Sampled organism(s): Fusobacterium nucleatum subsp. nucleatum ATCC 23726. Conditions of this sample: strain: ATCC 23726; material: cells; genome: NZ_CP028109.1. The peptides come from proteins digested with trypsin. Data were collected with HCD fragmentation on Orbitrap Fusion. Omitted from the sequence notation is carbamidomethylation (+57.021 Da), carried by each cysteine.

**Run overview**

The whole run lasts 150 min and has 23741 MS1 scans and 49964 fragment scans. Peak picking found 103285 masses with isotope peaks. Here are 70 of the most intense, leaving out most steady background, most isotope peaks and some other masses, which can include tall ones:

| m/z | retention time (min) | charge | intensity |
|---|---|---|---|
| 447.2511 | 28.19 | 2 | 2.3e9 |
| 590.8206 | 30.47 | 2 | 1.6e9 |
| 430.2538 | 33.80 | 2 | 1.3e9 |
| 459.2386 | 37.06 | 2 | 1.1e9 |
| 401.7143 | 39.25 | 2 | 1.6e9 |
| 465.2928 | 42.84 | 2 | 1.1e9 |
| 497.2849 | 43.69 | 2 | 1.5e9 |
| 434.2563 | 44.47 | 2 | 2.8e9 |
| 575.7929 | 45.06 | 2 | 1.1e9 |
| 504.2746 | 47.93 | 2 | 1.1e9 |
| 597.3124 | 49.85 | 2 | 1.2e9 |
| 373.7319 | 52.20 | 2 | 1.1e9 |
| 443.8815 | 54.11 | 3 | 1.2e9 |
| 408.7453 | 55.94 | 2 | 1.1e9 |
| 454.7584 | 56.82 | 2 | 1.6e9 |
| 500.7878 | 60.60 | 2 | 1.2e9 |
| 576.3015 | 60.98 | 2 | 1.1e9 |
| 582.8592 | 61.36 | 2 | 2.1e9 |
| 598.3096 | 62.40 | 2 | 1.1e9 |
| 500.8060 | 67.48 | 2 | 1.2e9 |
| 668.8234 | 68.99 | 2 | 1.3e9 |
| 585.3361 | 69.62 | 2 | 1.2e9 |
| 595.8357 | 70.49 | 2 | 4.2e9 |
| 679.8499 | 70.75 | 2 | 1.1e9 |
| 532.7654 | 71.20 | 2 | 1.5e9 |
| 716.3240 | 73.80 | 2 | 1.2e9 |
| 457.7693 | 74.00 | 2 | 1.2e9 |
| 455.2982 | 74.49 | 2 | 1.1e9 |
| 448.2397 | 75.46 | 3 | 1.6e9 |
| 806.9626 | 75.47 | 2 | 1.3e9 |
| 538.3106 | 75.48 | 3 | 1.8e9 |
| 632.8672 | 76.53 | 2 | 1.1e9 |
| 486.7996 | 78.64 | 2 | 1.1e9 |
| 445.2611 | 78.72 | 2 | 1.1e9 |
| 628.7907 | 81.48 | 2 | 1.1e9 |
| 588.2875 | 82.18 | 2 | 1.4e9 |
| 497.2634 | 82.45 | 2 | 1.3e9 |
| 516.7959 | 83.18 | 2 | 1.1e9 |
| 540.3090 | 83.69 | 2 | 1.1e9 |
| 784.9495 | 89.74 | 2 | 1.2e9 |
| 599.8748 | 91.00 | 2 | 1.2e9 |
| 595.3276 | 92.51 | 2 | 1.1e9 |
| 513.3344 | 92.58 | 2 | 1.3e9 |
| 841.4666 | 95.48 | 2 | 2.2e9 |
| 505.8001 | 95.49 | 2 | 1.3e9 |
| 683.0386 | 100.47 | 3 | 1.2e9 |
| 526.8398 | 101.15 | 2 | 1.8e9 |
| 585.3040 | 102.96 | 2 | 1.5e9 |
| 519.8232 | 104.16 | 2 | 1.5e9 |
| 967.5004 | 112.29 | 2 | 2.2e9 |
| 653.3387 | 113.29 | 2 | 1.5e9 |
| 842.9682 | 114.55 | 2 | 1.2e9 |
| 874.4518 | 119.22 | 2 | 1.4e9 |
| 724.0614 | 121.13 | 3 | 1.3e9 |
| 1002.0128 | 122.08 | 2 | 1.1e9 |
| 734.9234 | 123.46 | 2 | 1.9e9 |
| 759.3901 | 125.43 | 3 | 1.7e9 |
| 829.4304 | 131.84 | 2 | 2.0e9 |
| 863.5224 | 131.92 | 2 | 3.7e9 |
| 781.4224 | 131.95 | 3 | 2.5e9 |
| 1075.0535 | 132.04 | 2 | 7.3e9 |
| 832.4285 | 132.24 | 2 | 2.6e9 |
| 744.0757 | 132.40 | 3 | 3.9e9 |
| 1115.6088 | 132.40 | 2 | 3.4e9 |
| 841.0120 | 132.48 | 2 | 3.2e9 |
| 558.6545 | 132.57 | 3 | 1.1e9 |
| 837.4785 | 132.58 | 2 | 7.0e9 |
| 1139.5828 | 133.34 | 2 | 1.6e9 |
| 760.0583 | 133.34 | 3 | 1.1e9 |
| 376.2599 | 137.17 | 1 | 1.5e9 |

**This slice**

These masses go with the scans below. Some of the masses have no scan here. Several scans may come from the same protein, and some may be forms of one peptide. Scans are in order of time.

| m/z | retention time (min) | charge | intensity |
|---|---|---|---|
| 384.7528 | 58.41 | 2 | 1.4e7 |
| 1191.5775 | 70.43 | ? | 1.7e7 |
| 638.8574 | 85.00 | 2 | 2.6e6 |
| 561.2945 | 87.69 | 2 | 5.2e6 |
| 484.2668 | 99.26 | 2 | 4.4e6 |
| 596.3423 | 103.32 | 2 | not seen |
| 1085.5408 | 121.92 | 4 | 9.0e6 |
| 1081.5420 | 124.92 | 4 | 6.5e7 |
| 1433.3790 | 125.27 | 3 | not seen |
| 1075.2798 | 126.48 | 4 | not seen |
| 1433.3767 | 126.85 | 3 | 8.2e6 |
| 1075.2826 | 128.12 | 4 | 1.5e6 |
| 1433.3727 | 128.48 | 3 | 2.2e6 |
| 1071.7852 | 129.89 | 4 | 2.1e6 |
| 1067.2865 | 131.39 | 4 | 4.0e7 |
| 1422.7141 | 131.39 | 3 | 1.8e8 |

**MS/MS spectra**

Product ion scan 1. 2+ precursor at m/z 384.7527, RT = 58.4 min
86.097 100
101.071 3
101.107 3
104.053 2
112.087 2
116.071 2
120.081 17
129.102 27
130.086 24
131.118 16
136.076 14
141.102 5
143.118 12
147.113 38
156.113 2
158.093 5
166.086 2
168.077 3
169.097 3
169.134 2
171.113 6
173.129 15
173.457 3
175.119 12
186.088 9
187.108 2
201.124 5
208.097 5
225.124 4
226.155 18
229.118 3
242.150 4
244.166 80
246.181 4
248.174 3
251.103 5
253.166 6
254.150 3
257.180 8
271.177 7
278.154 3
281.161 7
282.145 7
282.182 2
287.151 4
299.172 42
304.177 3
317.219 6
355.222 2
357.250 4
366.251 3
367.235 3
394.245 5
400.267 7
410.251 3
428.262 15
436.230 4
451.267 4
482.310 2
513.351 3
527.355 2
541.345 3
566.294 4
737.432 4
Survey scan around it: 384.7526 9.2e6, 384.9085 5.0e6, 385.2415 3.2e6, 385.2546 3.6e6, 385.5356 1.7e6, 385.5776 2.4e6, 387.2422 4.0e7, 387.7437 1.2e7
Annotation: 147.113 = y1; 244.166 = y2; 357.250 = y3; 527.355 = y5; 242.150 = b2; 299.172 = b3; 129.102 = y1-H2O; 130.086 = y1-NH3; 226.155 = y2-H2O; 225.124 = b2-NH3; 281.161 = b3-H2O; 282.145 = b3-NH3; 394.245 = b4-H2O; 271.177 = a3; 143.118 = int GL-CO; 158.093 = int QG-CO; 171.113 = int GL; 186.088 = int QG; 86.097 = L/I immonium; 101.071 = Q immonium; 101.107 = K immonium
Sequence: IQGLIPK
Reliability: 0.75
Other candidates: QIGLIPK, 0.15
The order of two neighbouring residues is in doubt.

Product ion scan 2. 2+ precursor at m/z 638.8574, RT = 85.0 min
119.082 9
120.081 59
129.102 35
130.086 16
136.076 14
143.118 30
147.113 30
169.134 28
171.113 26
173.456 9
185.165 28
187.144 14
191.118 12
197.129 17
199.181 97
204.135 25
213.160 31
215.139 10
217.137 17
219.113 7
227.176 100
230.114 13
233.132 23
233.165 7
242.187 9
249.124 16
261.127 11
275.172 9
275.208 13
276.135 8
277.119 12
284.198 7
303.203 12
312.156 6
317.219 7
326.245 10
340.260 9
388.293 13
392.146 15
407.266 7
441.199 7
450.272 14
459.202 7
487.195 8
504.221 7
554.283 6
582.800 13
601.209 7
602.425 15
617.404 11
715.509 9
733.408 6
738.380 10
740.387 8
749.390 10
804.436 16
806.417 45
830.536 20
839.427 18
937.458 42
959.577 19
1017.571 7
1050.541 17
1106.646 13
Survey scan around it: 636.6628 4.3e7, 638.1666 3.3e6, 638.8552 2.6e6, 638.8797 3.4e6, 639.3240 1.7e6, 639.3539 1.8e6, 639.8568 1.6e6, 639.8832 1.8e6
Annotation: 147.113 = y1; 204.135 = y2; 303.203 = y3; 450.272 = y4; 749.390 = y7; 806.417 = y8; 937.458 = y9; 1050.541 = y10; 227.176 = b2; 340.260 = b3; 129.102 = y1-H2O; 130.086 = y1-NH3; 199.181 = a2; 276.135 = int QF; 120.081 = F immonium
Sequence: ILIMGGNQFVGK
Reliability: 0.99
Other candidates: none close
Another precursor seems to contribute: VAFEDITILKK, charge 2, m/z 638.88; its peaks: 171.113 = b2; 275.208 = y2; 388.293 = y3; 602.425 = y5; 715.509 = y6; 830.536 = y7; 959.577 = y8; 1106.646 = y9

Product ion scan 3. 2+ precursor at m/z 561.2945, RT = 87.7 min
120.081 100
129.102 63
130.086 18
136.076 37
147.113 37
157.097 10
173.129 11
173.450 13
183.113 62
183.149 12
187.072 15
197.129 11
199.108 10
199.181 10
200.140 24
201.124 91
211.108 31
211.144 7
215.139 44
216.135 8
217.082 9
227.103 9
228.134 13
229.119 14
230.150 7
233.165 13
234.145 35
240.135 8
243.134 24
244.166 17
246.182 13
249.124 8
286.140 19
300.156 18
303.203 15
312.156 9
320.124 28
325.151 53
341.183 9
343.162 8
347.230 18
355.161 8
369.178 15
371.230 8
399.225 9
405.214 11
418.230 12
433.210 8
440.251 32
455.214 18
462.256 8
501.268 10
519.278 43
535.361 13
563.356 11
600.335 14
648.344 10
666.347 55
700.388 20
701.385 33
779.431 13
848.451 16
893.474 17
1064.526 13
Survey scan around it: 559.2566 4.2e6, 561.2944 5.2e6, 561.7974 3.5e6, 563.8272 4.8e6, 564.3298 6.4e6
Annotation: 147.113 = y1; 234.145 = y2; 347.230 = y3; 462.256 = y4; 519.278 = y5; 666.347 = y6; 779.431 = y7; 893.474 = y8; 229.119 = b2; 343.162 = b3; 129.102 = y1-H2O; 130.086 = y1-NH3; 216.135 = y2-H2O; 501.268 = y5-H2O; 211.108 = b2-H2O; 325.151 = b3-H2O; 201.124 = a2; 200.140 = int NL-CO; 228.134 = int NL; 286.140 = int GDI; 320.124 = int FGD; 433.210 = int LFGD; 120.081 = F immonium
Sequence: EVNLFGDISK
Reliability: 0.99
Other candidates: none close

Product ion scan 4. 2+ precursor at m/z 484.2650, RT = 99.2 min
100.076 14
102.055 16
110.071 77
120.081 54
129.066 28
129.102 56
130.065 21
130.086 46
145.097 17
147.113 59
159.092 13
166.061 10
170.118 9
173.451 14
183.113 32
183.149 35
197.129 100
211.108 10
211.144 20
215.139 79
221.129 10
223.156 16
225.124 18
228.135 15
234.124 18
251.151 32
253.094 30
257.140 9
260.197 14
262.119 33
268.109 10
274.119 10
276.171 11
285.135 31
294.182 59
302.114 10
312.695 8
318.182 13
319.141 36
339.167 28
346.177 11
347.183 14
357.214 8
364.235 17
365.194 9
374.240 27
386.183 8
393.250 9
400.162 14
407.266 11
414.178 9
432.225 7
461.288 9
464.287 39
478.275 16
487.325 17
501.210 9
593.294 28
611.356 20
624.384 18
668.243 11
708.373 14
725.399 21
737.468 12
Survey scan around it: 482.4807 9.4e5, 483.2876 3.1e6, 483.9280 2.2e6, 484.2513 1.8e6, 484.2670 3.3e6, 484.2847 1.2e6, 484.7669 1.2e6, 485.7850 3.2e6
Annotation: 147.113 = y1; 294.182 = y2; 407.266 = y3; 464.287 = y4; 611.356 = y5; 725.399 = y6; 129.102 = y1-H2O; 130.086 = y1-NH3; 276.171 = y2-H2O; 708.373 = y6-NH3; 225.124 = b2-H2O; 339.167 = b3-H2O; 102.055 = a1; 215.139 = a2; 318.182 = int FGL; 319.141 = int NFG; 432.225 = int INFG; 120.081 = F immonium
Sequence: EINFGLFK
Reliability: 0.98
Other candidates: none close
Another precursor seems to contribute: ATFHDWNDPLLHINLK, charge 4, m/z 484.25; its peaks: 260.197 = y2; 374.240 = y3; 487.325 = y4; 624.384 = y5; 737.468 = y6

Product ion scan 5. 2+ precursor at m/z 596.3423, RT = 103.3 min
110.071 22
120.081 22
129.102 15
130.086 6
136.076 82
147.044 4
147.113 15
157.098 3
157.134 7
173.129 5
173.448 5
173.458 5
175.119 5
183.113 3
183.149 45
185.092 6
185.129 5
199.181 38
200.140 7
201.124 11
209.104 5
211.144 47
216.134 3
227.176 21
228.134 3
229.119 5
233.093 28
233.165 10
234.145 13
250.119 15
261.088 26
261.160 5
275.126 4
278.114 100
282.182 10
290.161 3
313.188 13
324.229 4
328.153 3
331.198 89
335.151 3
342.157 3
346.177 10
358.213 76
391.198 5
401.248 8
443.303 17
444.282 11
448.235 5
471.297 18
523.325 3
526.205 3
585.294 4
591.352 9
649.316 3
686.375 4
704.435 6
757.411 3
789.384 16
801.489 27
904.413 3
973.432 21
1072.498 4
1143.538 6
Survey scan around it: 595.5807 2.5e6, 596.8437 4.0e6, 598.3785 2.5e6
Annotation: 147.113 = y1; 234.145 = y2; 331.198 = y3; 444.282 = y4; 591.352 = y5; 704.435 = y6; 801.489 = y7; 401.248 = y7^2; 278.114 = b2; 391.198 = b3; 129.102 = y1-H2O; 130.086 = y1-NH3; 216.134 = y2-H2O; 313.188 = y3-H2O; 261.088 = b2-NH3; 250.119 = a2; 157.098 = int PS-CO; 183.149 = int LP-CO; 185.092 = int PS; 200.140 = int NL-CO; 211.144 = int LP; 228.134 = int NL; 233.165 = int IF-CO; 261.160 = int IF; 324.229 = int LPI; 358.213 = int PIF; 471.297 = int LPIF; 120.081 = F immonium; 136.076 = Y immonium
Sequence: YNLPIFIPSK
Reliability: 0.99
Other candidates: none close

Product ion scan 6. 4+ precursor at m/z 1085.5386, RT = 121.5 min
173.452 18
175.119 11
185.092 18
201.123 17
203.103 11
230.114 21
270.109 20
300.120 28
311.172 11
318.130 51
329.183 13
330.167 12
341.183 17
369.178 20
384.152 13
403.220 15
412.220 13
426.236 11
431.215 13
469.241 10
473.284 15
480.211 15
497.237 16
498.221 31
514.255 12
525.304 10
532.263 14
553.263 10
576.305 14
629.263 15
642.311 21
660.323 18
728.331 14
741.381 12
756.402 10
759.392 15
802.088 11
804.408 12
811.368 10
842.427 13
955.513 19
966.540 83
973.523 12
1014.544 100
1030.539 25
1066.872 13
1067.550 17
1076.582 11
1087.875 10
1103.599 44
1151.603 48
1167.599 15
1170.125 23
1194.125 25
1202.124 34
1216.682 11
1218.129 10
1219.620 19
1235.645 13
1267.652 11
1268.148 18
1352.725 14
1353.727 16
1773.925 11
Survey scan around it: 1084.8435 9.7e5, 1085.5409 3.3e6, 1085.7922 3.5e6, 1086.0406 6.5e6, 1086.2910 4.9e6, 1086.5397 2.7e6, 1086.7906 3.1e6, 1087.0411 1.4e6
Annotation: no ion series assigned
Sequence: no confident match

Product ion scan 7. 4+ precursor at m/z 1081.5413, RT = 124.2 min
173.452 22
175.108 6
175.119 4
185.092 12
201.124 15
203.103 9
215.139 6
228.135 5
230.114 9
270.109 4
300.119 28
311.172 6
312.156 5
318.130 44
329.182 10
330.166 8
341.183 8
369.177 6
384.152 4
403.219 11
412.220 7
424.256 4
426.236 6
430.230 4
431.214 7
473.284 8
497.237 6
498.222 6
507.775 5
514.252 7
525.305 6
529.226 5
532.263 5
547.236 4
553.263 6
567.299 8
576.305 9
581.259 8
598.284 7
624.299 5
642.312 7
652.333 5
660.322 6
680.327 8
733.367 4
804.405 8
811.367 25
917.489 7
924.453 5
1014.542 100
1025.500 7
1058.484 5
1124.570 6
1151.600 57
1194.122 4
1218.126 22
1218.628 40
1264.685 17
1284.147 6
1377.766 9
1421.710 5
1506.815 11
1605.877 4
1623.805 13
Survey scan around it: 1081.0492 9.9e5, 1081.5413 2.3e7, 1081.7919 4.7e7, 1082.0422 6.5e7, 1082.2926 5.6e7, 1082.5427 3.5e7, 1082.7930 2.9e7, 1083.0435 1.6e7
Annotation: no ion series assigned
Sequence: unidentified

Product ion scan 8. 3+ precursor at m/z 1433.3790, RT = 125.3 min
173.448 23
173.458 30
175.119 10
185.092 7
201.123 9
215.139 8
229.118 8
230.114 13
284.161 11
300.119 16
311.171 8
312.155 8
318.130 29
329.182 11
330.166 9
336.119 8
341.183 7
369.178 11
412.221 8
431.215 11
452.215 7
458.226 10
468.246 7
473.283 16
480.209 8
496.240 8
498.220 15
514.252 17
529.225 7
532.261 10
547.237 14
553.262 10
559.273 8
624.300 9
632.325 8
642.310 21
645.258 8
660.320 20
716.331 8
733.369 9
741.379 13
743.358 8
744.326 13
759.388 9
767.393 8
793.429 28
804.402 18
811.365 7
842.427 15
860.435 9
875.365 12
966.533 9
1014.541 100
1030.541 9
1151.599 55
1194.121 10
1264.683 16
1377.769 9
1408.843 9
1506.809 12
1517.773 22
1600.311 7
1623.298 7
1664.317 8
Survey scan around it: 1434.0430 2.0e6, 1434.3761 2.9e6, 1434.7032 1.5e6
Annotation: 175.119 = y1; 473.283 = y4; 733.369 = y6; 804.402 = y7; 1014.541 = y9; 1151.599 = y10; 1264.683 = y11; 1377.769 = y12; 1506.809 = y13; 318.130 = b3; 431.215 = b4; 532.261 = b5; 660.320 = b7; 759.388 = b8; 860.435 = b9; 185.092 = b2-H2O; 300.119 = b3-H2O; 514.252 = b5-H2O; 642.310 = b7-H2O; 741.379 = b8-H2O; 842.427 = b9-H2O; 632.325 = a7; 201.123 = int VT; 215.139 = int IT; 229.118 = int DI; 230.114 = int TGA; 311.171 = int NIT-H2O; 312.155 = int TDI-H2O; 329.182 = int NIT; 330.166 = int TDI; 369.178 = int PDGV; 498.220 = int PDGVE
Sequence: TTDITGAVTLPDGVEMVM(ox)PGDNITM(ox)TVELIHPIAMEQGLR
Reliability: 0.35
Other candidates: TTDITGAVTLPDGVEM(ox)VM(ox)PGDNITMTVELIHPIAMEQGLR, 0.25; TTDITGAVTLPDGVEM(ox)VMPGDNITM(ox)TVELIHPIAMEQGLR, 0.25
The site of the modification is ambiguous.

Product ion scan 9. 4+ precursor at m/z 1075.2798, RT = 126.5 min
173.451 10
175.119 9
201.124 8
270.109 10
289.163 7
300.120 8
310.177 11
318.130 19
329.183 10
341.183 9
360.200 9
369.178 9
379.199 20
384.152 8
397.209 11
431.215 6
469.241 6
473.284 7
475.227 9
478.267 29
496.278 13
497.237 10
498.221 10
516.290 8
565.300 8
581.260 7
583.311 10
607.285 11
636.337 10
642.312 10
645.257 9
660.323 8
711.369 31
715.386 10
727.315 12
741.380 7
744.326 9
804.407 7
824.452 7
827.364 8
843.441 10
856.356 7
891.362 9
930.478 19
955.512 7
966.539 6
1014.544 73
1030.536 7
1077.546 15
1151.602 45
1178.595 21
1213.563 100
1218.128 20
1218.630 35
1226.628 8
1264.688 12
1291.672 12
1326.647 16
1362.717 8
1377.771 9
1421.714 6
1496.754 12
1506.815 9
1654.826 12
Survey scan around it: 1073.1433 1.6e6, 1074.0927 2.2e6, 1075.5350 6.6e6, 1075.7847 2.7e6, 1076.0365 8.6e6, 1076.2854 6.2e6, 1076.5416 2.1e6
Annotation: 175.119 = y1; 473.284 = y4; 804.407 = y7; 1014.544 = y9; 1151.602 = y10; 1264.688 = y11; 1377.771 = y12; 1506.815 = y13; 1218.128 = y22^2; 318.130 = b3; 431.215 = b4; 660.323 = b7; 300.120 = b3-H2O; 642.312 = b7-H2O; 741.380 = b8-H2O; 955.512 = b10-H2O; 270.109 = int PDG; 329.183 = int NIT; 369.178 = int PDGV; 384.152 = int PGDN; 475.227 = int VEM(ox)V; 497.237 = int PGDNI; 498.221 = int PDGVE; 645.257 = int PDGVEM(ox); 1218.630 = y22^2+i
Sequence: TTDITGAVTLPDGVEM(ox)VM(ox)PGDNITMTVELIHPIAMEQGLR
Reliability: 0.85
Other candidates: something else, 0.15

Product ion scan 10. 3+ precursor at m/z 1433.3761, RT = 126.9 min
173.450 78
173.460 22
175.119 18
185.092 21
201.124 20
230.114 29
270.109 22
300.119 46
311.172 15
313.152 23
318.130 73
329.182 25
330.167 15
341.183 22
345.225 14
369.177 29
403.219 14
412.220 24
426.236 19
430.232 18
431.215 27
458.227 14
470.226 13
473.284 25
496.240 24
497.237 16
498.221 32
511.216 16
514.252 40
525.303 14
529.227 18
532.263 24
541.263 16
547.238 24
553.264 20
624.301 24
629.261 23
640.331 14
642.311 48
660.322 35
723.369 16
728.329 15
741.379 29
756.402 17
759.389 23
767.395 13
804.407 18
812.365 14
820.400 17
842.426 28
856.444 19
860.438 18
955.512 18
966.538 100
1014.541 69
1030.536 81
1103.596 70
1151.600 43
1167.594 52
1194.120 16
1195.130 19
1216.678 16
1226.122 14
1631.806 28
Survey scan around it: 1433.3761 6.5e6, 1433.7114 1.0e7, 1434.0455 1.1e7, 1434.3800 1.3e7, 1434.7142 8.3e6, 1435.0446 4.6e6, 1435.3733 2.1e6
Annotation: 175.119 = y1; 345.225 = y3; 473.284 = y4; 820.400 = y7; 1030.536 = y9; 1167.594 = y10; 1226.122 = y22^2; 318.130 = b3; 431.215 = b4; 532.263 = b5; 660.322 = b7; 759.389 = b8; 860.438 = b9; 756.402 = y7-CH4SO; 966.538 = y9-CH4SO; 1103.596 = y10-CH4SO; 1216.678 = y11-CH4SO; 1194.120 = y22-CH4SO^2; 185.092 = b2-H2O; 300.119 = b3-H2O; 514.252 = b5-H2O; 642.311 = b7-H2O; 741.379 = b8-H2O; 842.426 = b9-H2O; 955.512 = b10-H2O; 403.219 = a4; 230.114 = int TGA; 270.109 = int PDG; 311.172 = int NIT-H2O; 329.182 = int NIT; 330.167 = int TDI; 369.177 = int PDGV; 497.237 = int PGDNI; 498.221 = int PDGVE; 629.261 = int PDGVEM
Sequence: TTDITGAVTLPDGVEMVM(ox)PGDNITMTVELIHPIAM(ox)EQGLR
Reliability: 0.25
Other candidates: TTDITGAVTLPDGVEM(ox)VMPGDNITMTVELIHPIAM(ox)EQGLR, 0.20; TTDITGAVTLPDGVEMVM(ox)PGDNITM(ox)TVELIHPIAMEQGLR, 0.20; TTDITGAVTLPDGVEM(ox)VMPGDNITM(ox)TVELIHPIAMEQGLR, 0.15; something else, 0.20
The site of the modification is ambiguous.

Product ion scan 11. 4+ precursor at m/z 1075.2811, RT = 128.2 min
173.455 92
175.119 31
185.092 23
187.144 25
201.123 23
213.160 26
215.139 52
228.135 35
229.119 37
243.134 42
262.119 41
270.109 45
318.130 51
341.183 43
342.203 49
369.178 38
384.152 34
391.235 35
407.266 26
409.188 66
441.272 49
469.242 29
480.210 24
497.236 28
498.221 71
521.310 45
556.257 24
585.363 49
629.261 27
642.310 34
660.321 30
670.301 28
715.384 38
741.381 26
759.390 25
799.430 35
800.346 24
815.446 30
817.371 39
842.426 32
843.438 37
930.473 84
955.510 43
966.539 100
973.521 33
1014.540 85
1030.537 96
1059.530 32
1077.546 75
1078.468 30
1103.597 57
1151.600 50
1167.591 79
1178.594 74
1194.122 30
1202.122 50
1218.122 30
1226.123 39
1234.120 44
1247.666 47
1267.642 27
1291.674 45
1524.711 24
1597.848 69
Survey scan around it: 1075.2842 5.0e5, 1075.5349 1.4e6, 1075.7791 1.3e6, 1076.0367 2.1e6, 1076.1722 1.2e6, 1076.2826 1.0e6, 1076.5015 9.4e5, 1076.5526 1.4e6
Annotation: 175.119 = y1; 1030.537 = y9; 1167.591 = y10; 1234.120 = y22^2; 318.130 = b3; 660.321 = b7; 759.390 = b8; 973.521 = b10; 966.539 = y9-CH4SO; 1103.597 = y10-CH4SO; 1202.122 = y22-CH4SO^2; 185.092 = b2-H2O; 642.310 = b7-H2O; 741.381 = b8-H2O; 842.426 = b9-H2O; 955.510 = b10-H2O
Sequence: TTDITGAVTLPDGVEMVMPGDNITM(ox)TVELIHPIAM(ox)EQGLR
Reliability: 0.15
Other candidates: TTDITGAVTLPDGVEMVM(ox)PGDNITMTVELIHPIAM(ox)EQGLR, 0.15; TTDITGAVTLPDGVEM(ox)VMPGDNITMTVELIHPIAM(ox)EQGLR, 0.10; TTDITGAVTLPDGVEMVM(ox)PGDNITM(ox)TVELIHPIAMEQGLR, 0.10; something else, 0.50
The site of the modification is ambiguous.

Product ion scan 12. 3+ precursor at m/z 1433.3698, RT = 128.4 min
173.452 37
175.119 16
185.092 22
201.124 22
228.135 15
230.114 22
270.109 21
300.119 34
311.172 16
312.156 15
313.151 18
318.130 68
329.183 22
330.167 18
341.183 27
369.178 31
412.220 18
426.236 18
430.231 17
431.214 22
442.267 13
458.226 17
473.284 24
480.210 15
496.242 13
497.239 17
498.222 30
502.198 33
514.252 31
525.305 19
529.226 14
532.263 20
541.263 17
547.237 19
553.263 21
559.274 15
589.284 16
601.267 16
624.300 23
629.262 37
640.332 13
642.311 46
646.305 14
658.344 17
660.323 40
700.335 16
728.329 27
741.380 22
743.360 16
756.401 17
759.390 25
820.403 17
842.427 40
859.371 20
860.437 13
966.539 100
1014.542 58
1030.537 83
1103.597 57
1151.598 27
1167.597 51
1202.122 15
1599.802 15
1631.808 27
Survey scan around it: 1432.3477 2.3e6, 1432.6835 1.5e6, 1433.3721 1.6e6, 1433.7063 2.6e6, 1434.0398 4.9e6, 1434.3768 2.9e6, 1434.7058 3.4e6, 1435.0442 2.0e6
Annotation: 175.119 = y1; 473.284 = y4; 820.403 = y7; 1030.537 = y9; 1167.597 = y10; 318.130 = b3; 431.214 = b4; 532.263 = b5; 589.284 = b6; 660.323 = b7; 759.390 = b8; 860.437 = b9; 756.401 = y7-CH4SO; 966.539 = y9-CH4SO; 1103.597 = y10-CH4SO; 185.092 = b2-H2O; 300.119 = b3-H2O; 514.252 = b5-H2O; 642.311 = b7-H2O; 741.380 = b8-H2O; 842.427 = b9-H2O; 228.135 = int GAV; 230.114 = int TGA; 270.109 = int PDG; 311.172 = int NIT-H2O; 312.156 = int TDI-H2O; 329.183 = int NIT; 330.167 = int TDI; 369.178 = int PDGV; 497.239 = int PGDNI; 498.222 = int PDGVE; 629.262 = int PDGVEM
Sequence: TTDITGAVTLPDGVEMVM(ox)PGDNITMTVELIHPIAM(ox)EQGLR
Reliability: 0.35
Other candidates: TTDITGAVTLPDGVEMVMPGDNITM(ox)TVELIHPIAM(ox)EQGLR, 0.30; TTDITGAVTLPDGVEM(ox)VMPGDNITMTVELIHPIAM(ox)EQGLR, 0.25
The site of the modification is ambiguous.

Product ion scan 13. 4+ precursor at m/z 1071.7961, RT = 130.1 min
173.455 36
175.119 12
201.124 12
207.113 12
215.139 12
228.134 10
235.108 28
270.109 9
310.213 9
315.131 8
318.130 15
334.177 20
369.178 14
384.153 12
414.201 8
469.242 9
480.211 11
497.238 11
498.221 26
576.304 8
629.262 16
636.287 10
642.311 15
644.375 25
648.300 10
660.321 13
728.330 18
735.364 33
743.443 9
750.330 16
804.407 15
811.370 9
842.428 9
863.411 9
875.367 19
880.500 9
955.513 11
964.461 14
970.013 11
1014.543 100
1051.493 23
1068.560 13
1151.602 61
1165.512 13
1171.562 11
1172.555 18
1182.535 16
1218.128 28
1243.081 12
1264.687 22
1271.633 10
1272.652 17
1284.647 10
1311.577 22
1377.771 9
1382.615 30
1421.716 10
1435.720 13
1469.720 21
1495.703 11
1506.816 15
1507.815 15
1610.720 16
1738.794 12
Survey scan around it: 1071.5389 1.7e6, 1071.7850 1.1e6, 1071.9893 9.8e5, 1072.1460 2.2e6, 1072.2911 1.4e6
Annotation: 175.119 = y1; 804.407 = y7; 1014.543 = y9; 1151.602 = y10; 576.304 = y10^2; 1264.687 = y11; 1377.771 = y12; 1506.816 = y13; 970.013 = y17^2; 1218.128 = y22^2; 1284.647 = y36^3; 318.130 = b3; 660.321 = b7; 642.311 = b7-H2O; 842.428 = b9-H2O; 955.513 = b10-H2O; 228.134 = int GAV; 270.109 = int PDG; 315.131 = int EQG; 369.178 = int PDGV; 384.153 = int PGDN; 497.238 = int PGDNI; 498.221 = int PDGVE; 629.262 = int PDGVEM; 1507.815 = y13+i
Sequence: TTDITGAVTLPDGVEMVM(ox)PGDNITMTVELIHPIAMEQGLR picked at isotope +2
Reliability: 0.45
Other candidates: TTDITGAVTLPDGVEM(ox)VMPGDNITMTVELIHPIAMEQGLR picked at isotope +2, 0.40
The site of the modification is ambiguous.

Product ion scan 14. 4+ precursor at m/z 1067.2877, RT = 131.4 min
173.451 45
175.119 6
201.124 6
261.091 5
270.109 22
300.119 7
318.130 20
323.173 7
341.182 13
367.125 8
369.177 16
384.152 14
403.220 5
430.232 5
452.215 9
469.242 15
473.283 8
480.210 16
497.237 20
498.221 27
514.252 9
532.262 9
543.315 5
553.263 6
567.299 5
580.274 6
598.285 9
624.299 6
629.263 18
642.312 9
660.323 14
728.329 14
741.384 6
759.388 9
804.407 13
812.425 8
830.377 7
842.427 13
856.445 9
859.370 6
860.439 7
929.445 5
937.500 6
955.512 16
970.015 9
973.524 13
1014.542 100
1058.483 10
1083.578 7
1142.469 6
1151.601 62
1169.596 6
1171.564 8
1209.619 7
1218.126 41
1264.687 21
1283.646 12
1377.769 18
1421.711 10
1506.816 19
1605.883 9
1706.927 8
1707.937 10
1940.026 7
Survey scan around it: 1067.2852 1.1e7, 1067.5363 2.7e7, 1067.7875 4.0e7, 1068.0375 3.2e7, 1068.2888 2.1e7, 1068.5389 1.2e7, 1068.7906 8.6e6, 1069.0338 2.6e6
Compared with scan 9, this peptide measures about 31.97 Da lighter. Recurring here: scan 9's y4, y7, y9, y10, y11, y12, y13 and y22^2.
Annotation: 175.119 = y1; 473.283 = y4; 804.407 = y7; 1014.542 = y9; 1151.601 = y10; 1264.687 = y11; 1377.769 = y12; 1506.816 = y13; 1605.883 = y14; 1706.927 = y15; 970.015 = y17^2; 1083.578 = y19^2; 1169.596 = y21^2; 1218.126 = y22^2; 812.425 = y22^3; 1283.646 = y23^2; 318.130 = b3; 532.262 = b5; 660.323 = b7; 759.388 = b8; 860.439 = b9; 973.524 = b10; 567.299 = y10-H2O^2; 1209.619 = y22-NH3^2; 300.119 = b3-H2O; 514.252 = b5-H2O; 642.312 = b7-H2O; 741.384 = b8-H2O; 842.427 = b9-H2O; 955.512 = b10-H2O; 201.124 = int VT; 261.091 = int EM; 270.109 = int PDG; 369.177 = int PDGV; 384.152 = int PGDN; 497.237 = int PGDNI; 498.221 = int PDGVE; 598.285 = int PGDNIT; 629.263 = int PDGVEM; 1707.937 = y15+i
Sequence: TTDITGAVTLPDGVEMVMPGDNITMTVELIHPIAMEQGLR
Reliability: 0.99
Other candidates: none close

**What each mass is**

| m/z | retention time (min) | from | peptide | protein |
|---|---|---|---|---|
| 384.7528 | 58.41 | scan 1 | IQGLIPK (uncertain) | DUF445 domain-containing protein (D5RD66), if the peptide is right |
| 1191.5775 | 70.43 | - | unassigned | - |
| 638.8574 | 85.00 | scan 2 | ILIMGGNQFVGK | NAD dependent epimerase/dehydratase family protein (D5RBQ4) |
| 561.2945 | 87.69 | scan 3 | EVNLFGDISK | NAD dependent epimerase/dehydratase family protein (D5RBQ4) |
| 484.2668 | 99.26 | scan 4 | EINFGLFK | DUF445 domain-containing protein (D5RD66) |
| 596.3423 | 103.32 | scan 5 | YNLPIFIPSK | NAD dependent epimerase/dehydratase family protein (D5RBQ4) |
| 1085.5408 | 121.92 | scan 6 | unassigned | - |
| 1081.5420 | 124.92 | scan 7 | unassigned | - |
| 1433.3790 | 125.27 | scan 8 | TTDITGAVTLPDGVEMVM(ox)PGDNITM(ox)TVELIHPIAMEQGLR (site uncertain) | tuf |
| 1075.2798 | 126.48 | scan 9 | TTDITGAVTLPDGVEM(ox)VM(ox)PGDNITMTVELIHPIAMEQGLR | tuf |
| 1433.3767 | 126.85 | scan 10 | TTDITGAVTLPDGVEMVM(ox)PGDNITMTVELIHPIAM(ox)EQGLR (site uncertain) | tuf |
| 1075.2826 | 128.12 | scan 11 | TTDITGAVTLPDGVEMVMPGDNITM(ox)TVELIHPIAM(ox)EQGLR (only a guess) | tuf, if the peptide is right |
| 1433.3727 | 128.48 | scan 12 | TTDITGAVTLPDGVEMVM(ox)PGDNITMTVELIHPIAM(ox)EQGLR (site uncertain) | tuf |
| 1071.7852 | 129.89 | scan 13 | TTDITGAVTLPDGVEMVM(ox)PGDNITMTVELIHPIAMEQGLR picked at isotope +2 (site uncertain) | tuf |
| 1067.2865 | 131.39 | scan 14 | TTDITGAVTLPDGVEMVMPGDNITMTVELIHPIAMEQGLR | tuf |
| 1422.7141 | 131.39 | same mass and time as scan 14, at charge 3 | TTDITGAVTLPDGVEMVMPGDNITMTVELIHPIAMEQGLR | tuf |

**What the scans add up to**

- Scans 2, 3 and 5: 3 peptides of NAD dependent epimerase/dehydratase family protein (HMPREF0397_0639, D5RBQ4). These scans cover residues 4-15, 173-182 and 259-268 of its 309 residues.